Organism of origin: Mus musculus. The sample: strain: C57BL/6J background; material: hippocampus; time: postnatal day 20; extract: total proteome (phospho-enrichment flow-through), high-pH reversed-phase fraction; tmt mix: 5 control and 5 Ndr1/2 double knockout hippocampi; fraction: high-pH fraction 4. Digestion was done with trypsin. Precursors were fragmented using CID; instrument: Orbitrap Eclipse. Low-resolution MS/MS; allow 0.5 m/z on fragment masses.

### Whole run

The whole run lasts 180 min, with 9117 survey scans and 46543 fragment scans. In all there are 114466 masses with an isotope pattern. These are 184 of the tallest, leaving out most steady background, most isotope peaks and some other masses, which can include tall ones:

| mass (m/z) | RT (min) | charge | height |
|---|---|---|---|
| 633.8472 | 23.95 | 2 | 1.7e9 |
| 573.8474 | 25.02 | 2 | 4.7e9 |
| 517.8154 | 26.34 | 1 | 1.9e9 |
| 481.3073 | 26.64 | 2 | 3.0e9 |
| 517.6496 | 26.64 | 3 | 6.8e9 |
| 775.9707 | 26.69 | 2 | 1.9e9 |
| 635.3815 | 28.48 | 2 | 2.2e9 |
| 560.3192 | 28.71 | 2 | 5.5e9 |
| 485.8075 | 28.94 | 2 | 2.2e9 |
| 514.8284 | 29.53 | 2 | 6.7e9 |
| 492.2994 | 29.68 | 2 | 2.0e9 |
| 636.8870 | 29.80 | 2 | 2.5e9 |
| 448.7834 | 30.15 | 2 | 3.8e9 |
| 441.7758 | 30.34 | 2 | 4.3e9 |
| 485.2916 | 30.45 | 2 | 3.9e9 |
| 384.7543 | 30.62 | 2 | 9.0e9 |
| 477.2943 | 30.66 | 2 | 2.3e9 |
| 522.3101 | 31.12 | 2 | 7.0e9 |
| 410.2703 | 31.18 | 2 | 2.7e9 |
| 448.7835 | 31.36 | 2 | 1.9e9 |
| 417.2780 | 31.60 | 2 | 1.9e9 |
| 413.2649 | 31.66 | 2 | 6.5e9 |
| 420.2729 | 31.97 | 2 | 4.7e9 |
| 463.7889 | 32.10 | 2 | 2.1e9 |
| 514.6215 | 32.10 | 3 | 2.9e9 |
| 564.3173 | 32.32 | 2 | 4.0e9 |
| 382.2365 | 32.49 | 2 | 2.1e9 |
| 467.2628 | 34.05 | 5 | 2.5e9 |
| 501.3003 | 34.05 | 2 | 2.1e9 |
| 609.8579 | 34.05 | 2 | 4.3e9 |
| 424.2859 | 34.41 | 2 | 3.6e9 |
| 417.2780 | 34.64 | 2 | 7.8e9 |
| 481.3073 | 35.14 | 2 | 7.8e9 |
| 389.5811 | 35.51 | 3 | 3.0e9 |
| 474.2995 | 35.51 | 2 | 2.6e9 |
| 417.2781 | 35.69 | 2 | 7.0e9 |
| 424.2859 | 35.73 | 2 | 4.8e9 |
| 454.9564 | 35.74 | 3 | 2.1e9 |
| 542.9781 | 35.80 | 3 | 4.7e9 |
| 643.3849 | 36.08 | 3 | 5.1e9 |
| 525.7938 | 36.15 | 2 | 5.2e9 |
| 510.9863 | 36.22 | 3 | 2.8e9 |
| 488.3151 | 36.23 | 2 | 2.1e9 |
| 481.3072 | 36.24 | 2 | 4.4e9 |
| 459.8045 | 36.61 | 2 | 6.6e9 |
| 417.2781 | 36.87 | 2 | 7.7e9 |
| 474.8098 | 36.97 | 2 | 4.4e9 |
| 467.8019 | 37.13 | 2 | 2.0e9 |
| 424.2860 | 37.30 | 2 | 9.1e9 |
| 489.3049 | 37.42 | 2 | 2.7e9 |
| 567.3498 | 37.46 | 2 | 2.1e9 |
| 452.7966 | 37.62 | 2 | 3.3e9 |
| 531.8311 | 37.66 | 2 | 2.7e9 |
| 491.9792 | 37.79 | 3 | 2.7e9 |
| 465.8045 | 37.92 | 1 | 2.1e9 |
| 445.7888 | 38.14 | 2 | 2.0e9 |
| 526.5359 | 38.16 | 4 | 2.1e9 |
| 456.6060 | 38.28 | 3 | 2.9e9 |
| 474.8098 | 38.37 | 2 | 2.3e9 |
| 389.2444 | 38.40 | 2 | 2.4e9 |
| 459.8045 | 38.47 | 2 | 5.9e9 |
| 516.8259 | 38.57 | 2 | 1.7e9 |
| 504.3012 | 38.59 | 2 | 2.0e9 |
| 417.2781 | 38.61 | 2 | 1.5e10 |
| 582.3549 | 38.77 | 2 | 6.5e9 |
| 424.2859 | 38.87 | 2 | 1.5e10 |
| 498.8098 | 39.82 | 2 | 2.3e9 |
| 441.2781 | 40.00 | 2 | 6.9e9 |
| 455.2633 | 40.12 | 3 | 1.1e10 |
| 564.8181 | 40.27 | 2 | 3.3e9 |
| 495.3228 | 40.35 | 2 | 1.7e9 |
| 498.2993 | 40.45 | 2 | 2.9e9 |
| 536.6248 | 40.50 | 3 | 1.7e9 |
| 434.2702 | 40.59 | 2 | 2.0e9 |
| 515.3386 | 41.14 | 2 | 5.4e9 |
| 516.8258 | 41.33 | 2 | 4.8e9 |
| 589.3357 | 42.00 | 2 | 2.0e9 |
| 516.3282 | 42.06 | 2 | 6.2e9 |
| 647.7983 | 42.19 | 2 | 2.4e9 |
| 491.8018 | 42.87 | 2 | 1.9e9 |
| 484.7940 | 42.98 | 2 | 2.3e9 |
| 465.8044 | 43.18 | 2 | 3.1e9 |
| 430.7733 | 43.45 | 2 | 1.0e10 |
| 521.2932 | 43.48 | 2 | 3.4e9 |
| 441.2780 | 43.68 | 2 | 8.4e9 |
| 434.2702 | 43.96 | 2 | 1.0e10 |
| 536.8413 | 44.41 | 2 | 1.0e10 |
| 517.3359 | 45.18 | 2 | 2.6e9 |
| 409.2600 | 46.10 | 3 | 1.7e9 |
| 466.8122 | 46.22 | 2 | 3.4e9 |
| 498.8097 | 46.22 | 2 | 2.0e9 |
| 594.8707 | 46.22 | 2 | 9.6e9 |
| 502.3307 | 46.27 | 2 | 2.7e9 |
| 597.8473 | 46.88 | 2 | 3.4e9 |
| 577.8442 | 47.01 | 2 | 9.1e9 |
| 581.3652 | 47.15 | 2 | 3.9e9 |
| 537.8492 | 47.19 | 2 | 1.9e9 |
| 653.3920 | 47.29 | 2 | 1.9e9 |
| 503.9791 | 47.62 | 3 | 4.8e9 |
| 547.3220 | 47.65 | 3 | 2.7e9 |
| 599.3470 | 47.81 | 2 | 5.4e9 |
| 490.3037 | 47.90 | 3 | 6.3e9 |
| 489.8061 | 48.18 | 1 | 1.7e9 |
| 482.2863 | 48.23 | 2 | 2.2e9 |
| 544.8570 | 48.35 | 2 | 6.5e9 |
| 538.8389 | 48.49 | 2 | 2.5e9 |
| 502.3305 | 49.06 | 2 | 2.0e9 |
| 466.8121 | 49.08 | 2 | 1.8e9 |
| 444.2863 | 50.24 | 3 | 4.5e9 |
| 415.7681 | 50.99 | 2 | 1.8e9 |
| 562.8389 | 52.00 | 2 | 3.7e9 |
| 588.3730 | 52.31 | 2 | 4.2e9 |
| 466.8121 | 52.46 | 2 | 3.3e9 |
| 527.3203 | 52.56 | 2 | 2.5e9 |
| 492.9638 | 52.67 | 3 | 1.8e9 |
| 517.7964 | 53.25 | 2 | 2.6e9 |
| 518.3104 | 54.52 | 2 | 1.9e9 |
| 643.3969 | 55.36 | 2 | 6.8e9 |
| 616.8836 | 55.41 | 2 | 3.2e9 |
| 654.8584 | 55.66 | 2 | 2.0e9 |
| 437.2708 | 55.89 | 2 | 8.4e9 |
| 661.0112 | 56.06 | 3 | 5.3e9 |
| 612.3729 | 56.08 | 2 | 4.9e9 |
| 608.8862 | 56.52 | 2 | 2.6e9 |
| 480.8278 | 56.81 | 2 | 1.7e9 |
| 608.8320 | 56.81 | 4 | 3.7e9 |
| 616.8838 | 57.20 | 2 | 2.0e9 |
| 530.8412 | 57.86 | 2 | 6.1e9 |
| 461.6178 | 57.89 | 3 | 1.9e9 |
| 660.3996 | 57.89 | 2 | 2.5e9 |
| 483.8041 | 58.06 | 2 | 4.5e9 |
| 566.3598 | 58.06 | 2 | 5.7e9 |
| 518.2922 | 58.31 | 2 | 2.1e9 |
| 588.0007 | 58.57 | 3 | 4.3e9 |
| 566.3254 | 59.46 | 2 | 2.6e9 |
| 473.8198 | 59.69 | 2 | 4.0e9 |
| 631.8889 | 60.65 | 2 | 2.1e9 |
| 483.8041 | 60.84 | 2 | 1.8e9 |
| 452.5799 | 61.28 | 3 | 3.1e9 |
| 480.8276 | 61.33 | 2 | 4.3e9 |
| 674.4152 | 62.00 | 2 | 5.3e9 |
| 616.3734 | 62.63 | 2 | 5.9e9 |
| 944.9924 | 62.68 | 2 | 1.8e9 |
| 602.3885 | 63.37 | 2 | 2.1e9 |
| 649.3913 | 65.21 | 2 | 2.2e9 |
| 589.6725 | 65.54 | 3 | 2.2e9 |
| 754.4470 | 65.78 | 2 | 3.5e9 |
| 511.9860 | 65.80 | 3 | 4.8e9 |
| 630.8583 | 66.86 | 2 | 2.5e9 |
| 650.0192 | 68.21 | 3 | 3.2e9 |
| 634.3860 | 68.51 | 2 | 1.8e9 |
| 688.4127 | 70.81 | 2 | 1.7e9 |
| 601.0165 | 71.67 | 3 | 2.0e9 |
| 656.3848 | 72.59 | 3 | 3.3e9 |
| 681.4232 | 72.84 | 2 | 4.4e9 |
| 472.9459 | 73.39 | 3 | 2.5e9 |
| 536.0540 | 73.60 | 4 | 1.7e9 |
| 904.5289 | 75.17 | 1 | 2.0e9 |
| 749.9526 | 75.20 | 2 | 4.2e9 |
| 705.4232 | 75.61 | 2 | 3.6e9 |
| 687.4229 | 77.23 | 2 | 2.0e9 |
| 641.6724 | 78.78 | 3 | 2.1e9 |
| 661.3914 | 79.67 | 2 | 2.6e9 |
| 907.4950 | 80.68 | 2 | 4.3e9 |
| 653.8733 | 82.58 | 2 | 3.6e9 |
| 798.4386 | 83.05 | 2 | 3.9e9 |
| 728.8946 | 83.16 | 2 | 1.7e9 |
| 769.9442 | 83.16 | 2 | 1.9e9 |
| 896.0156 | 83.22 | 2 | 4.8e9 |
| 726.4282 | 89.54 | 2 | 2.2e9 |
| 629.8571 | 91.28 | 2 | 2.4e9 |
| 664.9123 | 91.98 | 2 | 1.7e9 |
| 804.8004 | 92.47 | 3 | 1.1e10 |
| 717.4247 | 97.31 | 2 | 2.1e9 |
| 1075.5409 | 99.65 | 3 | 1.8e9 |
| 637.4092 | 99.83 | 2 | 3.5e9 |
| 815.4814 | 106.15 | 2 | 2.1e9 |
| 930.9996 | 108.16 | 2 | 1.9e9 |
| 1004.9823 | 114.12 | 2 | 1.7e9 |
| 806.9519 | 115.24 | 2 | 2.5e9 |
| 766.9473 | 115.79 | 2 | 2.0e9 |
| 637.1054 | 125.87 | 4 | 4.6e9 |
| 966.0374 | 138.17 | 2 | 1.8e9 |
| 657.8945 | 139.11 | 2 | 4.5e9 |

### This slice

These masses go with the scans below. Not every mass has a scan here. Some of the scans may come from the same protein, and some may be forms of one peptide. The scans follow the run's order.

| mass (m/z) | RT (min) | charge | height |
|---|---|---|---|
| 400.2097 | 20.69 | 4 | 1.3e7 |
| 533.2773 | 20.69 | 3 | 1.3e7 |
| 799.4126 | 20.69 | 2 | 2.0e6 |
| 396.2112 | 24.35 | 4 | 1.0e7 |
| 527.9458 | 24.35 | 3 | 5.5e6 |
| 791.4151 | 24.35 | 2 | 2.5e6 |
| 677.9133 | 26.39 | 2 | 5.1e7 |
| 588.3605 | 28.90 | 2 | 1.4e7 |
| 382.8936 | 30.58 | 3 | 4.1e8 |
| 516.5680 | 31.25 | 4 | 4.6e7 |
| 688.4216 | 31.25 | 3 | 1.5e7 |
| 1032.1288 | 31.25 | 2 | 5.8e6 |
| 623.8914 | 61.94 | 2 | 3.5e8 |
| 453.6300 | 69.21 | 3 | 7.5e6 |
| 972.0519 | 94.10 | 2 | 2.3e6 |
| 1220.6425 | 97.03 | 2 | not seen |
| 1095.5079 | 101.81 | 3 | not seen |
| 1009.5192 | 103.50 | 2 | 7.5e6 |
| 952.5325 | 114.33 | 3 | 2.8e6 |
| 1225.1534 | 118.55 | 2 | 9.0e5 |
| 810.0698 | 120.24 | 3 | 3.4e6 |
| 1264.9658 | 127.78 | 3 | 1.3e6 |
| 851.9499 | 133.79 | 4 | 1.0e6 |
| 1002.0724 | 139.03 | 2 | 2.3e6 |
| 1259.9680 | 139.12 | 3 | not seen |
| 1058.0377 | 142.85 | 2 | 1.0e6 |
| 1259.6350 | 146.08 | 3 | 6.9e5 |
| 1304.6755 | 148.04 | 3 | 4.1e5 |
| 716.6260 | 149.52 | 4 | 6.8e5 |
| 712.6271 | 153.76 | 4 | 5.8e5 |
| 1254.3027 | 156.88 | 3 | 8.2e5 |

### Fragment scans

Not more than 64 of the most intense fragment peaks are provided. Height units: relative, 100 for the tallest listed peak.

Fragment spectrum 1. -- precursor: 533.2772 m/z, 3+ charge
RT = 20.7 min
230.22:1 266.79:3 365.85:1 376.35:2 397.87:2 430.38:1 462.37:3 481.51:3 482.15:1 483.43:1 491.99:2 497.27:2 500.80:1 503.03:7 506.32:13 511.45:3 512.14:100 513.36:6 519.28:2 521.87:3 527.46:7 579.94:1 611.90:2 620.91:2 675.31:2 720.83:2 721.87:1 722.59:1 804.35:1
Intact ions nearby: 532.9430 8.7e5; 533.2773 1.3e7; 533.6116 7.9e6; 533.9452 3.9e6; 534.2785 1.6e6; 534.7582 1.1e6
Putative IDs:
  (tmt)-RC(cam)EEM(ox)DRK(tmt) (0.90)
Protein: V-type proton ATPase 116 kDa subunit a 1 (Atp6v0a1, Q9Z1G4)
Assignments: y2++ 266.79, y5++ 462.37, b7++ 611.90

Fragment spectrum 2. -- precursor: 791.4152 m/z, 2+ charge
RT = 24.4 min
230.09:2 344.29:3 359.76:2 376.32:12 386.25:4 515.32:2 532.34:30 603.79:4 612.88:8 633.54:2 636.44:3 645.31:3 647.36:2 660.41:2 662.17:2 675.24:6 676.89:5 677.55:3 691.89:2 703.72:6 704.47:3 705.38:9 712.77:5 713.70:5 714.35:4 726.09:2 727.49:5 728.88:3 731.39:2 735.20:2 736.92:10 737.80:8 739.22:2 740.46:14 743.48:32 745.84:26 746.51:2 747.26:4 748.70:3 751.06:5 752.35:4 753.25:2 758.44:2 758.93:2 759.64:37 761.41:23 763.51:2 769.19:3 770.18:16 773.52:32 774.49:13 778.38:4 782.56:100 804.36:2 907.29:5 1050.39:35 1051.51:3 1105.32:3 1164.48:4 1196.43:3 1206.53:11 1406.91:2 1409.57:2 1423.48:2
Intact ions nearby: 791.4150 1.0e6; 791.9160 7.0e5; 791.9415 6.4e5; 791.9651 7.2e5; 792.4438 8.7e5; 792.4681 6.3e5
Putative IDs:
  (tmt)-RC(cam)EEMDRK(tmt) (0.99)
Protein: V-type proton ATPase 116 kDa subunit a 1 (Atp6v0a1, Q9Z1G4)
Assignments: y1 376.32, y2 532.34, y4 778.38, y7 1196.43, b1 386.25, b3 675.24, b4 804.36, b6 1050.39, b7 1206.53, b7++ 603.79, y2-NH3 515.32, y4-NH3 761.41, parent-H2O++ 782.56, b6 M+1 1051.51

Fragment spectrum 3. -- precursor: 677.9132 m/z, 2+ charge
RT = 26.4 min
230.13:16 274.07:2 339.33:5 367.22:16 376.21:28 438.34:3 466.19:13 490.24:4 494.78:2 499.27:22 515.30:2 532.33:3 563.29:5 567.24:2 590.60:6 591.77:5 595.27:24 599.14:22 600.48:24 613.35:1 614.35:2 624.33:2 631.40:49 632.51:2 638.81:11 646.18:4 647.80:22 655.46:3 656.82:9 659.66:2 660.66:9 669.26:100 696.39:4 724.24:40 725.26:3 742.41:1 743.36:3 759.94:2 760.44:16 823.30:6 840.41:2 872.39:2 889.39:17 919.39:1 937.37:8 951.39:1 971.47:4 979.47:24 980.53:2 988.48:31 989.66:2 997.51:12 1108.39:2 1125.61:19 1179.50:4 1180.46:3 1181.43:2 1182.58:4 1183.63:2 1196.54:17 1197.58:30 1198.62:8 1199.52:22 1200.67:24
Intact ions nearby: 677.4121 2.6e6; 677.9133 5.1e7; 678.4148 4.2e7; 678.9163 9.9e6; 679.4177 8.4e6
Putative IDs:
  (tmt)-HVEEVRK(tmt) (0.99)
Protein: Stathmin (Stmn1, P54227)
Assignments: y1 376.21, y2 532.33, y3 631.40, y4 760.44, y5 889.39, y6 988.48, y6++ 494.78, b1 367.22, b2 466.19, b3 595.27, b4 724.24, b5 823.30, b6 979.47, b6++ 490.24, y3-H2O 613.35, y4-H2O 742.41, y4-NH3 743.36, y5-NH3 872.39, y6-NH3 971.47, a2 438.34, a3 567.24, a4 696.39, parent-H2O++ 669.26, y3 M+1 632.51, b4 M+1 725.26, b6 M+1 980.53, y6 M+1 989.66

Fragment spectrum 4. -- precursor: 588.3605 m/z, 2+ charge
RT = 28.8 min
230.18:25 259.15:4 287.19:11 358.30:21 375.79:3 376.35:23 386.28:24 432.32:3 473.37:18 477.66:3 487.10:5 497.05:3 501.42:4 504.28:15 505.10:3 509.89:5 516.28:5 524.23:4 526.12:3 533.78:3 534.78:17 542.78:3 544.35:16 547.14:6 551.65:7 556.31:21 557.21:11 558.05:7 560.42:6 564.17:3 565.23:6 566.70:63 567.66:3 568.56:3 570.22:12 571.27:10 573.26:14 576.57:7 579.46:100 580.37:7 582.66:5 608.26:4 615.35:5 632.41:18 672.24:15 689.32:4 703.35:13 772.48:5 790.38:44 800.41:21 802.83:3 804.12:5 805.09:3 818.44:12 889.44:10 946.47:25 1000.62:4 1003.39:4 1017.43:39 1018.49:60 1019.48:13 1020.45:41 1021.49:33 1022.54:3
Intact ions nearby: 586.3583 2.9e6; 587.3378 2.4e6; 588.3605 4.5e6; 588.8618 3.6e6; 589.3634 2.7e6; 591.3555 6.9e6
Putative IDs:
  (tmt)-GVSAQQK(tmt) (0.99)
Protein: Protein phosphatase 1 regulatory subunit 29 (Elfn2, Q68FM6)
Assignments: y1 376.35, y2 504.28, y3 632.41, y4 703.35, y5 790.38, y6 889.44, b1 287.19, b2 386.28, b3 473.37, b4 544.35, b5 672.24, b6 800.41, y3-NH3 615.35, a1 259.15, a4 516.28, a2 or y1-H2O 358.30, parent-H2O++ 579.46, y2 M+1 505.10

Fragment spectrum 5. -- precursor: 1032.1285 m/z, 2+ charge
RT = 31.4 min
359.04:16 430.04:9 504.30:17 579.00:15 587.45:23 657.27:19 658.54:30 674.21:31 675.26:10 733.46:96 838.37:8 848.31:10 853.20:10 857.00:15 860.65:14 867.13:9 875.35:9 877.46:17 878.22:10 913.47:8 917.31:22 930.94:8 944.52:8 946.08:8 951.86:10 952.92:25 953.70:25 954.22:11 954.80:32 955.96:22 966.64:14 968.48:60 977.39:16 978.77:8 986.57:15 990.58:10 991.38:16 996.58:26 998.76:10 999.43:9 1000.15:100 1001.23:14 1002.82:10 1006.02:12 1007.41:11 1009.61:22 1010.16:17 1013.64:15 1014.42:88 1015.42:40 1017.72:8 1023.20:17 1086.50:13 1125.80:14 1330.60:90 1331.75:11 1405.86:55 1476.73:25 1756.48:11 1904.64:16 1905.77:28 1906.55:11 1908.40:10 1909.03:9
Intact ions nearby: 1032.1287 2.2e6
Putative IDs:
  (tmt)-K(tmt)APTTEEDK(tmt)K(tmt) (0.99)
Protein: Eukaryotic translation initiation factor 3 subunit C (Eif3c, Q8R1B4)
Assignments: y2 733.46, y3 848.31, y4 977.39, y8 1405.86, y9 1476.73, b1 587.45, b2 658.54, b6 1086.50, b8 1330.60, b4-H2O 838.37, parent-H2O++ 1023.20, b8 M+1 1331.75

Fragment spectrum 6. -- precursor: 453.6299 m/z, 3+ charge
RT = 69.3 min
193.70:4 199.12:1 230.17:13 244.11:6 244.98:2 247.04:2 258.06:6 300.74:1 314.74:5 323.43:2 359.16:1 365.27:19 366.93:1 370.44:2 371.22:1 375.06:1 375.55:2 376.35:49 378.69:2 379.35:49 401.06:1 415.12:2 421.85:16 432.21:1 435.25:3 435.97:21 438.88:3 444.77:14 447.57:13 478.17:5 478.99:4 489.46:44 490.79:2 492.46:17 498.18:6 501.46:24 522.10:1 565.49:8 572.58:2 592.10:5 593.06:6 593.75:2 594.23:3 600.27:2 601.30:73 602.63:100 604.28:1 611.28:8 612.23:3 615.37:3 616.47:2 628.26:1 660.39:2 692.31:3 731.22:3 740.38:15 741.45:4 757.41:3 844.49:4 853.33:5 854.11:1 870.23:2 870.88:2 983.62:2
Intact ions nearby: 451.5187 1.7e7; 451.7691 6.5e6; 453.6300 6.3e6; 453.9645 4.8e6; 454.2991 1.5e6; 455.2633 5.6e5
Putative IDs:
  (tmt)-RELELLK(tmt) (0.45)
  (tmt)-RELEILK(tmt) (0.45)
  (tmt)-REIEILK(tmt) (0.05)
Mass alone cannot separate the I and L versions.
Protein: Epidermal growth factor receptor (Egfr, Q01279) (or a close relative)
Assignments (best match): y1 376.35, y2 489.46, y3 602.63, y5 844.49, b1++ 193.70, b3++ 314.74, b4 757.41, b4++ 379.35, b5++ 435.97, b6++ 492.46, b3-NH3 611.28, b3-NH3 M+1 612.23

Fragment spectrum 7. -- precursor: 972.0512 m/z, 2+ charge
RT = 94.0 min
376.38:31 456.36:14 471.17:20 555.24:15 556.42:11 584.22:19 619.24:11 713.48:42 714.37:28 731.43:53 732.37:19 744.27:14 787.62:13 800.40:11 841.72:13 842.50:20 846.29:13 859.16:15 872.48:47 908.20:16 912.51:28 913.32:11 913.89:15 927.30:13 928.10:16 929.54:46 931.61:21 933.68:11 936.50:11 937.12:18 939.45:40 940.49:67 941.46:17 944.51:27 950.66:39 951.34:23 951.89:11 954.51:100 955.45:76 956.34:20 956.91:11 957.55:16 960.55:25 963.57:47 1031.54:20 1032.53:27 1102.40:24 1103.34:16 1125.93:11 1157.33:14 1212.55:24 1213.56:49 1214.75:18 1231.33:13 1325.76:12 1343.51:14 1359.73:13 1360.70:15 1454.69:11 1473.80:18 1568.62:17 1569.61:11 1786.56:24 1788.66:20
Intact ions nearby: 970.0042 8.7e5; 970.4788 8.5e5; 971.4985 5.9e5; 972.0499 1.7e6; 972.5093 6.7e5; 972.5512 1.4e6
Putative IDs:
  (tmt)-GALLEQAGQDIQNK(tmt) (0.99)
Protein: Capping protein, Arp2/3 and myosin-I linker protein 3 (Carmil3, Q3UFQ8)
Assignments: y1 376.38, y4 731.43, y5 846.29, y7 1031.54, y8 1102.40, y10 1359.73, b3 471.17, b4 584.22, b5 713.48, b7 912.51, b10 1212.55, b11 1325.76, y9-NH3 1213.56, y11-H2O 1454.69, y4 M+1 732.37, b7 M+1 913.32, y8 M+1 1103.34, y9-NH3 M+1 1214.75

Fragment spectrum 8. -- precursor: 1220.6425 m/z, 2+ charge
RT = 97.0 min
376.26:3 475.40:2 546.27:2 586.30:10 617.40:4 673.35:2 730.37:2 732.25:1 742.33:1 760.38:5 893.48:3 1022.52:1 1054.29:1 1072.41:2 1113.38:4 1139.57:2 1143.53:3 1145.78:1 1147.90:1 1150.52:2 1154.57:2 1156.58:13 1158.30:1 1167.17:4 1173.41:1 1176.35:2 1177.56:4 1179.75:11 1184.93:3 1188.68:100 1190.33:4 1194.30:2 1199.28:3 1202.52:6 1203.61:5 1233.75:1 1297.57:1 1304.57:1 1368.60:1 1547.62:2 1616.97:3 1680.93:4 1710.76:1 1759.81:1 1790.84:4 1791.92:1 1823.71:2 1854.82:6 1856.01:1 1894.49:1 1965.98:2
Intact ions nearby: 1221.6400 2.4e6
Putative IDs:
  (tmt)-ALGDSSPSQAM(ox)QEYIAAVK(tmt) (0.99)
Protein: Acyl-CoA-binding domain-containing protein 6 (Acbd6, Q9D061)
Assignments: y1 376.26, y2 475.40, y3 546.27, y4 617.40, y6 893.48, y7 1022.52, y13 1680.93, y15 1854.82, b4 586.30, b5 673.35, b6 760.38, b9 1072.41, b10 1143.53, b14 1710.76, b15 1823.71, b17 1965.98, b6-H2O 742.33, y15 M+1 1856.01

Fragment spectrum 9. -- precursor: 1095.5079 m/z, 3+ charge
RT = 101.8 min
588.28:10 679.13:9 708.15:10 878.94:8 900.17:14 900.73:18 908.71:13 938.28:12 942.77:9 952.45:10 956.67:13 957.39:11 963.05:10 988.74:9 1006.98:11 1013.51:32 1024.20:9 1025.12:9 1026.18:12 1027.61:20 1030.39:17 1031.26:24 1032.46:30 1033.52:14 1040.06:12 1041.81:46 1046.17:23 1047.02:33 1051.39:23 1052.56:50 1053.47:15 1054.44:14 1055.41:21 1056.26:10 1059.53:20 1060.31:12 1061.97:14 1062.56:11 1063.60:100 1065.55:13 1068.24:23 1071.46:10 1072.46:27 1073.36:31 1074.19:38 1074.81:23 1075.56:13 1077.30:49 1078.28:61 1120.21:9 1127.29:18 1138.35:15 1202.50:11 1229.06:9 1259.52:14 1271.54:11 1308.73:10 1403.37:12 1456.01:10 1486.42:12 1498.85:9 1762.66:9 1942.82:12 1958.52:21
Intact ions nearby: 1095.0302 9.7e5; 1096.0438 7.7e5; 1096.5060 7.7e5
Putative IDs:
  (tmt)-VEC(cam)YDYDNDGSHDLIGTFQTTM(ox)TK(tmt) (0.25)
Protein: Copine-3 (Cpne3, Q8BT60), if the peptide is right
Assignments: y8 1202.50, y9 1259.52, b6 1059.53, b9 1403.37, b13++ 900.73, b14++ 957.39, b15++ 1013.51, b16++ 1041.81, y17-H2O++ 1047.02, b8-NH3 or b20-H2O++ 1271.54

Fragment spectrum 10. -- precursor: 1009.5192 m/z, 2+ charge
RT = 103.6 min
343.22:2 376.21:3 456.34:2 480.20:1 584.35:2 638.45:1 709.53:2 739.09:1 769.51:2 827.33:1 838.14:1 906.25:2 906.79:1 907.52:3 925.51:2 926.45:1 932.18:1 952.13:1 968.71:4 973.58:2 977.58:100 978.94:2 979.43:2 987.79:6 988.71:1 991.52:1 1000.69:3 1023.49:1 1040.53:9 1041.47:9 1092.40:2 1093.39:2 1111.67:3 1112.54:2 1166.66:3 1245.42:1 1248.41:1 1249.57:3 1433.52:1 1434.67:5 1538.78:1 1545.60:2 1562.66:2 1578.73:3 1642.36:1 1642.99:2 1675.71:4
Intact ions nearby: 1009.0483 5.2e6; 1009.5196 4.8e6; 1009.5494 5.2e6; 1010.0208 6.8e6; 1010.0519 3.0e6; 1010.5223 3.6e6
Putative IDs:
  (tmt)-M(ox)TTC(cam)ISLQEAFDK(tmt) (0.90)
Protein: WD repeat-containing protein 7 (Wdr7, Q920I9)
Assignments: y1 376.21, y3 638.45, y8 1166.66, parent-H2O++ 1000.69

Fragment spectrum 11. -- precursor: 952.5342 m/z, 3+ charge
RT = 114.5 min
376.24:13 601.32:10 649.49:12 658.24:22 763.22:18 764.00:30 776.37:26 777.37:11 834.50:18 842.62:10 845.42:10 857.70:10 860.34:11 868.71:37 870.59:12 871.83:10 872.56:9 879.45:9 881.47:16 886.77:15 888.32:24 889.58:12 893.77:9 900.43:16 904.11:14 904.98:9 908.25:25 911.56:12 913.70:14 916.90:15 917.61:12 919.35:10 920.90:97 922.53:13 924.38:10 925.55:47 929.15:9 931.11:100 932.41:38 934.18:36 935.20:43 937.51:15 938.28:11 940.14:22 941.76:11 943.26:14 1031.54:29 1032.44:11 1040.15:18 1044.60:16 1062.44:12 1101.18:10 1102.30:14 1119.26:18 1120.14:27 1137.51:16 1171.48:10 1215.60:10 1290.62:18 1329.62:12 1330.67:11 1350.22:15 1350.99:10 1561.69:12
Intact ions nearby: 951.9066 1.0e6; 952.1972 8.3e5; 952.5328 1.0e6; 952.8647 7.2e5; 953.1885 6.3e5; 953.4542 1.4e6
Putative IDs:
  (tmt)-GQVFDQSGAPLPNVIVEVQDRK(tmt) isolated at M+1 (0.85)
Protein: Carboxypeptidase M (Cpm, Q80V42)
Assignments: y1 376.24, y8 1215.60, y13++ 868.71, y14++ 904.11, y15++ 932.41, y17++ 1040.15, y19++ 1171.48, b5 776.37, b11 1329.62, b16-H2O++ 917.61, b5 M+1 777.37, b11 M+1 1330.67

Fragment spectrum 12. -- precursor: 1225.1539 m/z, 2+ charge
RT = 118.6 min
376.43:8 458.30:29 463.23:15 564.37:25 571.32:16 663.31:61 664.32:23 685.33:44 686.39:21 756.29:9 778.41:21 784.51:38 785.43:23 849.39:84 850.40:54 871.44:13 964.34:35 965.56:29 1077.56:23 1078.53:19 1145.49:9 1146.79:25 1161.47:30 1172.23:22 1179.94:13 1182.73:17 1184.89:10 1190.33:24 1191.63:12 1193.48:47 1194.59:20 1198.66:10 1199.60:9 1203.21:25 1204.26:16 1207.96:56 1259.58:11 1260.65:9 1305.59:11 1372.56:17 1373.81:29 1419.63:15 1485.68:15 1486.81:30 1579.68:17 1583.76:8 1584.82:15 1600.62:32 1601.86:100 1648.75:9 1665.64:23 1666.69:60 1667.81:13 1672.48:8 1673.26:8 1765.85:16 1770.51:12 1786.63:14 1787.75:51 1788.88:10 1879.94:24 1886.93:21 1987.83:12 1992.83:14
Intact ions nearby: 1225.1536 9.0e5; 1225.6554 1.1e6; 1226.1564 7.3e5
Putative IDs:
  (tmt)-VELNVSC(cam)NNLLDADVTSK(tmt) (0.99)
Protein: Copine-3 (Cpne3, Q8BT60)
Assignments: y2 463.23, y3 564.37, y4 663.31, y5 778.41, y6 849.39, y7 964.34, y8 1077.56, y13 1665.64, b2 458.30, b3 571.32, b4 685.33, b5 784.51, b6 871.44, b8 1145.49, b9 1259.58, b10 1372.56, b11 1485.68, b12 1600.62, b14 1786.63, y13-NH3 1648.75, b12-NH3 1583.76, a5 756.29, y4 M+1 664.32, b4 M+1 686.39, b5 M+1 785.43, y6 M+1 850.40, y8 M+1 1078.53, b9 M+1 1260.65

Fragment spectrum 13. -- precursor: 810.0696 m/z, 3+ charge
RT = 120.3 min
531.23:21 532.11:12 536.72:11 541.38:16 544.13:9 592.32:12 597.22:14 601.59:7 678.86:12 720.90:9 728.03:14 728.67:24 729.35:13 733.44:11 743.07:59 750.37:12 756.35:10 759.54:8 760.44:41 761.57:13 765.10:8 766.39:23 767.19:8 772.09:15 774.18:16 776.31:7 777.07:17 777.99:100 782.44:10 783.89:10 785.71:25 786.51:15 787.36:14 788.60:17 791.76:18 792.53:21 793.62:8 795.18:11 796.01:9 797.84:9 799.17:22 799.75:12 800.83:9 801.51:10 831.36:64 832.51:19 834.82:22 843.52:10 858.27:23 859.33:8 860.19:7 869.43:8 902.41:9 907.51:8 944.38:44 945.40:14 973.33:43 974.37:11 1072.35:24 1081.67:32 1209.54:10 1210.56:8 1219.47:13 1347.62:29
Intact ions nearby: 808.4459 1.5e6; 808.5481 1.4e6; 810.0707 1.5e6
Putative IDs:
  (tmt)-SLTPDDDVFQHLAYTYASR (0.99)
Protein: Carboxypeptidase M (Cpm, Q80V42)
Assignments: y5 597.22, y6 760.44, y7 831.36, y8 944.38, y9 1081.67, y9++ 541.38, y10 1209.54, y11++ 678.86, y12++ 728.67, y13++ 785.71, y14++ 843.52, b3 531.23, b6 858.27, b7 973.33, b8 1072.35, b9 1219.47, b10 1347.62, b11++ 743.07, b14-H2O++ 907.51, y6 M+1 761.57, y7 M+1 832.51, b6 M+1 859.33, y8 M+1 945.40, b7 M+1 974.37, y10 M+1 1210.56

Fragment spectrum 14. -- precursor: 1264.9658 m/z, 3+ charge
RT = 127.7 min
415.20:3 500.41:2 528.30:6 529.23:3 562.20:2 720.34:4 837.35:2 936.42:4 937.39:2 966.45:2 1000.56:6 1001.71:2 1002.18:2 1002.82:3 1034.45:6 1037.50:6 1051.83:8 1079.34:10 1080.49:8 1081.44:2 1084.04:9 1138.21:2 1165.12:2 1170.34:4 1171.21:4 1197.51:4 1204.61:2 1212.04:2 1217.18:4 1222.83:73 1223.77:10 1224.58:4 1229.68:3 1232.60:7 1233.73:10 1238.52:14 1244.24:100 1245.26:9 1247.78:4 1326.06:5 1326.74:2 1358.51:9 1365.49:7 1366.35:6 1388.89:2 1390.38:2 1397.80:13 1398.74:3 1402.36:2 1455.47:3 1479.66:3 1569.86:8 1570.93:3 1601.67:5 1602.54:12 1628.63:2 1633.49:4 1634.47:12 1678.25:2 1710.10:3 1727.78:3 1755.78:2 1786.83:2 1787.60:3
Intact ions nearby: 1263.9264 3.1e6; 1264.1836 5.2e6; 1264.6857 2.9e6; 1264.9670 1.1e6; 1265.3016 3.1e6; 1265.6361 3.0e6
Putative IDs:
  (tmt)-ANIPIM(ox)DTGENPEVPFPRDM(ox)IDLEANFEK(tmt) (0.90)
Protein: V-type proton ATPase 116 kDa subunit a 1 (Atp6v0a1, Q9Z1G4)
Assignments: y5 837.35, y6 966.45, y7 1079.34, y11 1569.86, y16++ 1084.04, y26++ 1633.49, b2 415.20, b3 528.30, b7 1000.56, b19++ 1170.34, a3 500.41, b7 M+1 1001.71, y7 M+1 1080.49, y11 M+1 1570.93

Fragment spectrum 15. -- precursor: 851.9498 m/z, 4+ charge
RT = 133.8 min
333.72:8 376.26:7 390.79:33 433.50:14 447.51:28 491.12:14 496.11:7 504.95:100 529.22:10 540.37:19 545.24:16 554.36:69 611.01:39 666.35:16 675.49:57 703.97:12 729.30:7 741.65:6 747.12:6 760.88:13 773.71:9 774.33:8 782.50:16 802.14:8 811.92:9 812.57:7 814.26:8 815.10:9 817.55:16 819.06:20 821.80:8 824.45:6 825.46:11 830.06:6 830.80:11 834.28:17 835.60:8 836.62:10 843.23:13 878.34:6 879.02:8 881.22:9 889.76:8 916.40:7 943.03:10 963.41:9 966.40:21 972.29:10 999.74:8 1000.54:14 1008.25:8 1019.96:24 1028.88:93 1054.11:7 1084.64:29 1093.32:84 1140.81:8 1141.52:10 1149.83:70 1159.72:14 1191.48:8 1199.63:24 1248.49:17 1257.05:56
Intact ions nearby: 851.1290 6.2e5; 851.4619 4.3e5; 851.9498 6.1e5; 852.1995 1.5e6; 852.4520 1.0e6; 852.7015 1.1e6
Putative IDs: none found

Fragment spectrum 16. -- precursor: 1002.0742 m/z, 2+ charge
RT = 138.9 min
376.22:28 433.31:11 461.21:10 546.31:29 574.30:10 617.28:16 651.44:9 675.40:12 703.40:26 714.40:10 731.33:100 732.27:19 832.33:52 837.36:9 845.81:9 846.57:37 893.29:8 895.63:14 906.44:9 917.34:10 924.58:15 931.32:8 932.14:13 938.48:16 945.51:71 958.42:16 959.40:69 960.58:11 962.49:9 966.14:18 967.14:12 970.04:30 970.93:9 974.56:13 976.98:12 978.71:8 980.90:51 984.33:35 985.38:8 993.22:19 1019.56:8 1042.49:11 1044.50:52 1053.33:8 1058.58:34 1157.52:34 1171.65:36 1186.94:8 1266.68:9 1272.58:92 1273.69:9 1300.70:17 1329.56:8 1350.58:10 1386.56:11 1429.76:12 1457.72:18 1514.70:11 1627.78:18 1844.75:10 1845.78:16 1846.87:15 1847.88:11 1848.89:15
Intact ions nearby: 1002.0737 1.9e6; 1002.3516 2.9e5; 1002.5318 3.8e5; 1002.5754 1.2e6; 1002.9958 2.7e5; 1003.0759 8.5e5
Putative IDs:
  (tmt)-SGSLEELVLDNAGLK(tmt) (0.99)
Protein: Capping protein, Arp2/3 and myosin-I linker protein 3 (Carmil3, Q3UFQ8)
Assignments: y1 376.22, y3 546.31, y4 617.28, y5 731.33, y6 846.57, y7 959.40, y8 1058.58, y9 1171.65, y10 1300.70, y11 1429.76, b3 461.21, b4 574.30, b5 703.40, b6 832.33, b7 945.51, b8 1044.50, b9 1157.52, b10 1272.58, b11 1386.56, b12 1457.72, b13 1514.70, b14 1627.78, y5-NH3 714.40, a3 433.31, a5 675.40, parent-H2O++ 993.22, y5 M+1 732.27, y7 M+1 960.58, b10 M+1 1273.69

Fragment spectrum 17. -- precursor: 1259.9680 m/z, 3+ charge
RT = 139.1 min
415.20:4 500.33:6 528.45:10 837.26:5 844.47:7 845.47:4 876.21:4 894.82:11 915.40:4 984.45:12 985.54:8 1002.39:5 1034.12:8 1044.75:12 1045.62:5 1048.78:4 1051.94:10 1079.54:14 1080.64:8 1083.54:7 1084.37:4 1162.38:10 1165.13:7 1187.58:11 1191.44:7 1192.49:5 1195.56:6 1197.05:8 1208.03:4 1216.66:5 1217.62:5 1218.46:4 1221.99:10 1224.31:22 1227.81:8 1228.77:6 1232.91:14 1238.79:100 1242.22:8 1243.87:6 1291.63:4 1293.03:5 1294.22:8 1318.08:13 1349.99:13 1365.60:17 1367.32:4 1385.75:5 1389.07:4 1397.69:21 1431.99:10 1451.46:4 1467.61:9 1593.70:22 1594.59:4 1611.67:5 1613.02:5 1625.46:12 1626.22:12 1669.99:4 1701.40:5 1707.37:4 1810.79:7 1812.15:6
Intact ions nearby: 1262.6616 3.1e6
Putative IDs:
  (tmt)-ANIPIMDTGENPEVPFPRDM(ox)IDLEANFEK(tmt) isolated at M+1 (0.85)
Protein: V-type proton ATPase 116 kDa subunit a 1 (Atp6v0a1, Q9Z1G4)
Assignments: y5 837.26, y7 1079.54, y15++ 1034.12, y16++ 1083.54, y18++ 1197.05, y20++ 1318.08, y25+++ 1051.94, y26++ 1625.46, b2 415.20, b3 528.45, b7 984.45, b11 1385.75, b13 1611.67, b19++ 1162.38, b22++ 1349.99, b28++ 1701.40, y18-H2O++ 1187.58, b13-H2O 1593.70, a3 500.33, y7 M+1 1080.64, b13-H2O M+1 1594.59

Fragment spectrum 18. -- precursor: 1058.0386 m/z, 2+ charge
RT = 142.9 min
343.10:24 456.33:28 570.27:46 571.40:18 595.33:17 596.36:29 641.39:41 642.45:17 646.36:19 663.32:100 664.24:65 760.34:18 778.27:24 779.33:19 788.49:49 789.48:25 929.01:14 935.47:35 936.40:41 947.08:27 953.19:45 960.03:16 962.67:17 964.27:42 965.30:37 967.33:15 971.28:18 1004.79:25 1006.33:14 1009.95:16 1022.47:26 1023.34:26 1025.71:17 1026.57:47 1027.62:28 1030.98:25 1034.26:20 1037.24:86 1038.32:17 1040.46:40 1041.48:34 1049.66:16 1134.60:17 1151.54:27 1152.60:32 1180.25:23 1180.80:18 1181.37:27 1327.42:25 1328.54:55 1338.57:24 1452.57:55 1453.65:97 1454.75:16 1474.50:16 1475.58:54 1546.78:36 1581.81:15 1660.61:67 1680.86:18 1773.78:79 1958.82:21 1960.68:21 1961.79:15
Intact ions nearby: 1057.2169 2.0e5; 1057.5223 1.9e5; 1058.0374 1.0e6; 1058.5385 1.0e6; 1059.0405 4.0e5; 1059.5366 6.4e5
Putative IDs:
  (tmt)-IINAFFSEGEDQVNFR (0.99)
Protein: Calcineurin B homologous protein 1 (Chp1, P61022)
Assignments: y5 663.32, y6 778.27, y8 964.27, y11 1327.42, y12 1474.50, b1 343.10, b2 456.33, b3 570.27, b4 641.39, b5 788.49, b6 935.47, b7 1022.47, b8 1151.54, b11 1452.57, y5-NH3 646.36, b8-NH3 1134.60, y6-H2O or a5 760.34, b3 M+1 571.40, b4 M+1 642.45, b5 M+1 789.48

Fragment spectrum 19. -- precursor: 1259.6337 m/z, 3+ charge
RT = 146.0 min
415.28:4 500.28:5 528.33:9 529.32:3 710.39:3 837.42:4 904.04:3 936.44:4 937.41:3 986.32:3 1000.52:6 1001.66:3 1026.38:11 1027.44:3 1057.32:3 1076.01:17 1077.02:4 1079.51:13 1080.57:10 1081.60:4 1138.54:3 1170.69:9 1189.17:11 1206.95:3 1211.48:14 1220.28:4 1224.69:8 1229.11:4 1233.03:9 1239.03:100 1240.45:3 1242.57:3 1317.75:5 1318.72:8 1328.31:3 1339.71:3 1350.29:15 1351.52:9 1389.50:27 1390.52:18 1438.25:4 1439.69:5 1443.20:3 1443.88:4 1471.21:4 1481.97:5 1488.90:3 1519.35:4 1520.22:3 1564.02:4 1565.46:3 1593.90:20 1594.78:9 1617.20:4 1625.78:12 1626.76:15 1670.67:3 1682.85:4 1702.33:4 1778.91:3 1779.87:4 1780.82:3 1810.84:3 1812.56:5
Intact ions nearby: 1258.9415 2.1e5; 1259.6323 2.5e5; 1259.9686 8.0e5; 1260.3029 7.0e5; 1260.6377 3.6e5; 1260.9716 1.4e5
Relative to scan 14, the neutral mass is about 16.00 Da lighter. Recurring here: scan 14's b2, b3, b7, y5 and y7. Moved by the same mass, divided by the ion's charge: scan 14's y16++ to 1076.01, y26++ to 1625.78.
Putative IDs:
  (tmt)-ANIPIM(ox)DTGENPEVPFPRDMIDLEANFEK(tmt) (0.90)
Protein: V-type proton ATPase 116 kDa subunit a 1 (Atp6v0a1, Q9Z1G4)
Assignments: y5 837.42, y7 1079.51, y15++ 1026.38, y16++ 1076.01, y22++ 1389.50, y26++ 1625.78, b2 415.28, b3 528.33, b7 1000.52, a3 500.28, b3 M+1 529.32, b7 M+1 1001.66, y7 M+1 1080.57

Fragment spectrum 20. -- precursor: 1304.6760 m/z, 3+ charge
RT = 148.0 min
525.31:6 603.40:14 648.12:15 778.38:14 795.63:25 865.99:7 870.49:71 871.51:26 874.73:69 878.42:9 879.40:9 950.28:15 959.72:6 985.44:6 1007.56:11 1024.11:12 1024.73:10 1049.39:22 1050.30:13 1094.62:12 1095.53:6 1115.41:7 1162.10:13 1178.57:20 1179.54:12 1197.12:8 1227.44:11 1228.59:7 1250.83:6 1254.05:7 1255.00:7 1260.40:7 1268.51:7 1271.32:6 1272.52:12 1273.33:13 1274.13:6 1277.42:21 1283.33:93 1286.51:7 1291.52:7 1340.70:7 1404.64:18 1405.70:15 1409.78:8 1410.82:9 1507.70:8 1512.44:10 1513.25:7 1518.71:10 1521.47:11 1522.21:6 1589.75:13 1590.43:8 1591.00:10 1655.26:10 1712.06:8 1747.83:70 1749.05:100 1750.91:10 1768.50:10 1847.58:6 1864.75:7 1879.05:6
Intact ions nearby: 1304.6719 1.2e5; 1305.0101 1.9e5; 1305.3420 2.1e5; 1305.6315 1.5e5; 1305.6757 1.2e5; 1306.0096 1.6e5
Putative IDs:
  (tmt)-C(cam)AM(ox)GITAVEILNAC(cam)DEAVPAAVDSLSHPAVNLK(tmt) isolated at M+1 (0.99)
Protein: WD repeat-containing protein 7 (Wdr7, Q920I9)
Assignments: y3 603.40, y6 870.49, y7 1007.56, y8 1094.62, y11 1409.78, y15 1747.83, y17++ 959.72, y20++ 1162.10, y21++ 1197.12, y22++ 1254.05, b5 778.38, b7 950.28, b8 1049.39, b8++ 525.31, b9 1178.57, b10 1291.52, b11 1404.64, b12 1518.71, b13 1589.75, b13++ 795.63, b15 1864.75, b27++ 1521.47, b30++ 1655.26, b31++ 1712.06, b32++ 1768.50, y27-H2O++ 1507.70, b27-H2O++ 1512.44, y10++ or b4-NH3 648.12, y18++ or b17-H2O++ 1024.11, y6 M+1 871.51, b8 M+1 1050.30, y8 M+1 1095.53, b9 M+1 1179.54, b11 M+1 1405.70, y11 M+1 1410.82

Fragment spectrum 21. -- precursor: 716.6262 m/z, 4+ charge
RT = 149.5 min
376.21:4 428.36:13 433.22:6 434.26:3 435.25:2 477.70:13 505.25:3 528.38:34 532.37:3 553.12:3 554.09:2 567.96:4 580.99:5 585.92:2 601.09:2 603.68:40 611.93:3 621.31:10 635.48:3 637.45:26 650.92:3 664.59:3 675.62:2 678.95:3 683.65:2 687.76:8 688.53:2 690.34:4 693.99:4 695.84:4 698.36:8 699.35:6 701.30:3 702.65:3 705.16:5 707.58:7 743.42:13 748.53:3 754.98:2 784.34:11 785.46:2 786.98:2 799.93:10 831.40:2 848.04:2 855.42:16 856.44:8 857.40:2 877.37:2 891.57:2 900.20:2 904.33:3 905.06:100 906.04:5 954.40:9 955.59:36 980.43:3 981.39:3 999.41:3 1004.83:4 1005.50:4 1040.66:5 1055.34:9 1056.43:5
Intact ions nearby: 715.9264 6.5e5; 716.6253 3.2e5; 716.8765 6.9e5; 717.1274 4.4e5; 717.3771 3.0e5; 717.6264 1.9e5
Putative IDs:
  (tmt)-DYIYAVTPLLEDALM(ox)DRDLVHR (0.90)
Protein: Splicing factor 3B subunit 1 (Sf3b1, Q99NB9)
Assignments: y11++ 678.95, y12++ 743.42, y13++ 799.93, y15++ 905.06, y15+++ 603.68, y16++ 955.59, y16+++ 637.45, y18++ 1040.66, b4 784.34, b5 855.42, b5++ 428.36, b6 954.40, b6++ 477.70, b7++ 528.38, b3 or y5-H2O 621.31, b4 M+1 785.46

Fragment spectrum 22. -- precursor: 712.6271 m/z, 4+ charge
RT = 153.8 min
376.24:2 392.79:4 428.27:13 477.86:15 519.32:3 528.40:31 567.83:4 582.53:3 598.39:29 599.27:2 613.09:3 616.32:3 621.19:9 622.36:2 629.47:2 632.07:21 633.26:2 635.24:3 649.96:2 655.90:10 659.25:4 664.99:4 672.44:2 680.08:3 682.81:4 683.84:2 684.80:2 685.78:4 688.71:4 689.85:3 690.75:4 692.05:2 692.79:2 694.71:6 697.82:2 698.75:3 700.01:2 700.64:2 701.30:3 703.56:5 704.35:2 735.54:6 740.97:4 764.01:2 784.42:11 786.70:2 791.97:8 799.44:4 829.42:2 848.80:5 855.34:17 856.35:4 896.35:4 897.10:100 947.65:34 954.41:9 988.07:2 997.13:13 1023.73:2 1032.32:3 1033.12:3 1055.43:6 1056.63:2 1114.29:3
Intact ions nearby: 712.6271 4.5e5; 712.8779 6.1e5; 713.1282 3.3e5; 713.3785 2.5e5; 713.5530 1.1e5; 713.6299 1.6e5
Compared with scan 21, this peptide measures about 16.00 Da lighter. Shared peaks include that scan's b4, b5, b5++, b6 and b6++. Shifted by that mass, divided by the ion's charge: scan 21's y13++ to 791.97, y15++ to 897.10, y15+++ to 598.39, y16++ to 947.65, y16+++ to 632.07.
Putative IDs:
  (tmt)-DYIYAVTPLLEDALMDRDLVHR (0.90)
Protein: Splicing factor 3B subunit 1 (Sf3b1, Q99NB9)
Assignments: y13++ 791.97, y15++ 897.10, y15+++ 598.39, y16++ 947.65, y16+++ 632.07, y17++ 997.13, b3 621.19, b4 784.42, b5 855.34, b5++ 428.27, b6 954.41, b6++ 477.86, b7 1055.43, y13+++ or b7++ 528.40, b3 M+1 622.36, b5 M+1 856.35

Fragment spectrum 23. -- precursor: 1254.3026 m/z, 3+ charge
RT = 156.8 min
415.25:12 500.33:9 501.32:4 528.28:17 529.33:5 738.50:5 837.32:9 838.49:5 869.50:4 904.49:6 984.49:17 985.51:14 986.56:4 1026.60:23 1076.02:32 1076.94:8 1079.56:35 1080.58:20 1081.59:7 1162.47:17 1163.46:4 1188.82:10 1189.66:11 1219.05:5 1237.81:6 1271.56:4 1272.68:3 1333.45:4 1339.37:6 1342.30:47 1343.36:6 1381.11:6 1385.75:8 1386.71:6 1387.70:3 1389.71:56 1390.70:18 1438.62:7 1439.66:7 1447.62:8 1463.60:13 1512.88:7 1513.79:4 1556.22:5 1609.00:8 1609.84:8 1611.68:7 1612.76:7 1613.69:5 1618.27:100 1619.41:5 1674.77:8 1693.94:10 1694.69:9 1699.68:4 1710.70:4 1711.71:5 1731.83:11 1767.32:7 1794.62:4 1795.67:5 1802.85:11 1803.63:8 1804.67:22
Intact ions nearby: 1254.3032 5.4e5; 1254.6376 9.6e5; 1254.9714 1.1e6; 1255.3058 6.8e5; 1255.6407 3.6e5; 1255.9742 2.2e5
Relative to scan 19, the neutral mass is about 15.99 Da lighter. Shared peaks include scan 19's b2, b3, y5, y7 and y16++. Moved by the same mass: that scan's b7 to 984.49.
Putative IDs:
  (tmt)-ANIPIMDTGENPEVPFPRDMIDLEANFEK(tmt) (0.90)
Protein: V-type proton ATPase 116 kDa subunit a 1 (Atp6v0a1, Q9Z1G4)
Assignments: y5 837.32, y7 1079.56, y10 1438.62, y16++ 1076.02, y18++ 1188.82, b2 415.25, b3 528.28, b5 738.50, b6 869.50, b7 984.49, b10 1271.56, b11 1385.75, b13 1611.68, b14 1710.70, b17++ 1026.60, b19++ 1162.47, a3 500.33, b3 M+1 529.33, y5 M+1 838.49, b7 M+1 985.51, y7 M+1 1080.58, b10 M+1 1272.68, b11 M+1 1386.71, y10 M+1 1439.66, b13 M+1 1612.76, b14 M+1 1711.71

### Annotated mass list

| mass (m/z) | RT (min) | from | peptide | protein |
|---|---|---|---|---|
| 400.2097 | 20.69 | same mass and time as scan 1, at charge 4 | (tmt)-RC(cam)EEM(ox)DRK(tmt) | Atp6v0a1 |
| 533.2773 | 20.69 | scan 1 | (tmt)-RC(cam)EEM(ox)DRK(tmt) | Atp6v0a1 |
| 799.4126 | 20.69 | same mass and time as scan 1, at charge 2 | (tmt)-RC(cam)EEM(ox)DRK(tmt) | Atp6v0a1 |
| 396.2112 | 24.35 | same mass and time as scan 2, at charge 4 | (tmt)-RC(cam)EEMDRK(tmt) | Atp6v0a1 |
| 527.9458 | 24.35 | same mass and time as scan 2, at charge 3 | (tmt)-RC(cam)EEMDRK(tmt) | Atp6v0a1 |
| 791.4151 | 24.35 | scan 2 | (tmt)-RC(cam)EEMDRK(tmt) | Atp6v0a1 |
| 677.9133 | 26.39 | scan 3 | (tmt)-HVEEVRK(tmt) | Stmn1 |
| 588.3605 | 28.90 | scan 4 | (tmt)-GVSAQQK(tmt) | Elfn2 |
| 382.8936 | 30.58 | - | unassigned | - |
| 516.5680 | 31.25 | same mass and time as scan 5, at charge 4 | (tmt)-K(tmt)APTTEEDK(tmt)K(tmt) | Eif3c |
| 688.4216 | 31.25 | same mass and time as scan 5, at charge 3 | (tmt)-K(tmt)APTTEEDK(tmt)K(tmt) | Eif3c |
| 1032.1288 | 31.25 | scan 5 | (tmt)-K(tmt)APTTEEDK(tmt)K(tmt) | Eif3c |
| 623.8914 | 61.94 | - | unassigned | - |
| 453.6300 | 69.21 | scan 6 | (tmt)-RELELLK(tmt) (I or L uncertain) | Egfr (or a close relative) |
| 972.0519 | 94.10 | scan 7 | (tmt)-GALLEQAGQDIQNK(tmt) | Carmil3 |
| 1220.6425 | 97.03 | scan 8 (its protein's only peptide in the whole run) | (tmt)-ALGDSSPSQAM(ox)QEYIAAVK(tmt) | Acbd6 (rests on one peptide) |
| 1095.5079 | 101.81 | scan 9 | (tmt)-VEC(cam)YDYDNDGSHDLIGTFQTTM(ox)TK(tmt) (only a guess) | Cpne3, if the peptide is right |
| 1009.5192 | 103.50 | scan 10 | (tmt)-M(ox)TTC(cam)ISLQEAFDK(tmt) | Wdr7 |
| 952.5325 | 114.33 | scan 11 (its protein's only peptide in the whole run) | (tmt)-GQVFDQSGAPLPNVIVEVQDRK(tmt) isolated at M+1 | Cpm (rests on one peptide) |
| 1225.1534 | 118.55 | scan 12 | (tmt)-VELNVSC(cam)NNLLDADVTSK(tmt) | Cpne3 |
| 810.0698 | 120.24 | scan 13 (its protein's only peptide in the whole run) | (tmt)-SLTPDDDVFQHLAYTYASR | Cpm (rests on one peptide) |
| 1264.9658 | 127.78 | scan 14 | (tmt)-ANIPIM(ox)DTGENPEVPFPRDM(ox)IDLEANFEK(tmt) | Atp6v0a1 |
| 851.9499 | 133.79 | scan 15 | unassigned | - |
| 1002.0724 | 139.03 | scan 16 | (tmt)-SGSLEELVLDNAGLK(tmt) | Carmil3 |
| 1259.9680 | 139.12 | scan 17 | (tmt)-ANIPIMDTGENPEVPFPRDM(ox)IDLEANFEK(tmt) isolated at M+1 | Atp6v0a1 |
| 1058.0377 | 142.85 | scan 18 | (tmt)-IINAFFSEGEDQVNFR | Chp1 |
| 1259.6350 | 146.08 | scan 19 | (tmt)-ANIPIM(ox)DTGENPEVPFPRDMIDLEANFEK(tmt) | Atp6v0a1 |
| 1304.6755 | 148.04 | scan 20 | (tmt)-C(cam)AM(ox)GITAVEILNAC(cam)DEAVPAAVDSLSHPAVNLK(tmt) isolated at M+1 | Wdr7 |
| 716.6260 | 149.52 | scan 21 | (tmt)-DYIYAVTPLLEDALM(ox)DRDLVHR | Sf3b1 |
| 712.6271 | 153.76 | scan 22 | (tmt)-DYIYAVTPLLEDALMDRDLVHR | Sf3b1 |
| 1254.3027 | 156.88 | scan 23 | (tmt)-ANIPIMDTGENPEVPFPRDMIDLEANFEK(tmt) | Atp6v0a1 |

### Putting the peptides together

- Scans 1, 2, 14, 17, 19 and 23: 2 peptides of V-type proton ATPase 116 kDa subunit a 1 (Atp6v0a1, Q9Z1G4). These scans cover residues 57-64 and 75-103 of its 839 residues.
- Scans 7 and 16: 2 peptides of Capping protein, Arp2/3 and myosin-I linker protein 3 (Carmil3, Q3UFQ8). These scans cover residues 242-256 and 812-825 of its 1375 residues.
- Scans 10 and 20: 2 peptides of WD repeat-containing protein 7 (Wdr7, Q920I9). These scans cover residues 373-385 and 597-629 of its 1489 residues.
- Scans 11 and 13: 2 peptides of Carboxypeptidase M (Cpm, Q80V42). These scans cover residues 214-232 and 317-338 of its 443 residues.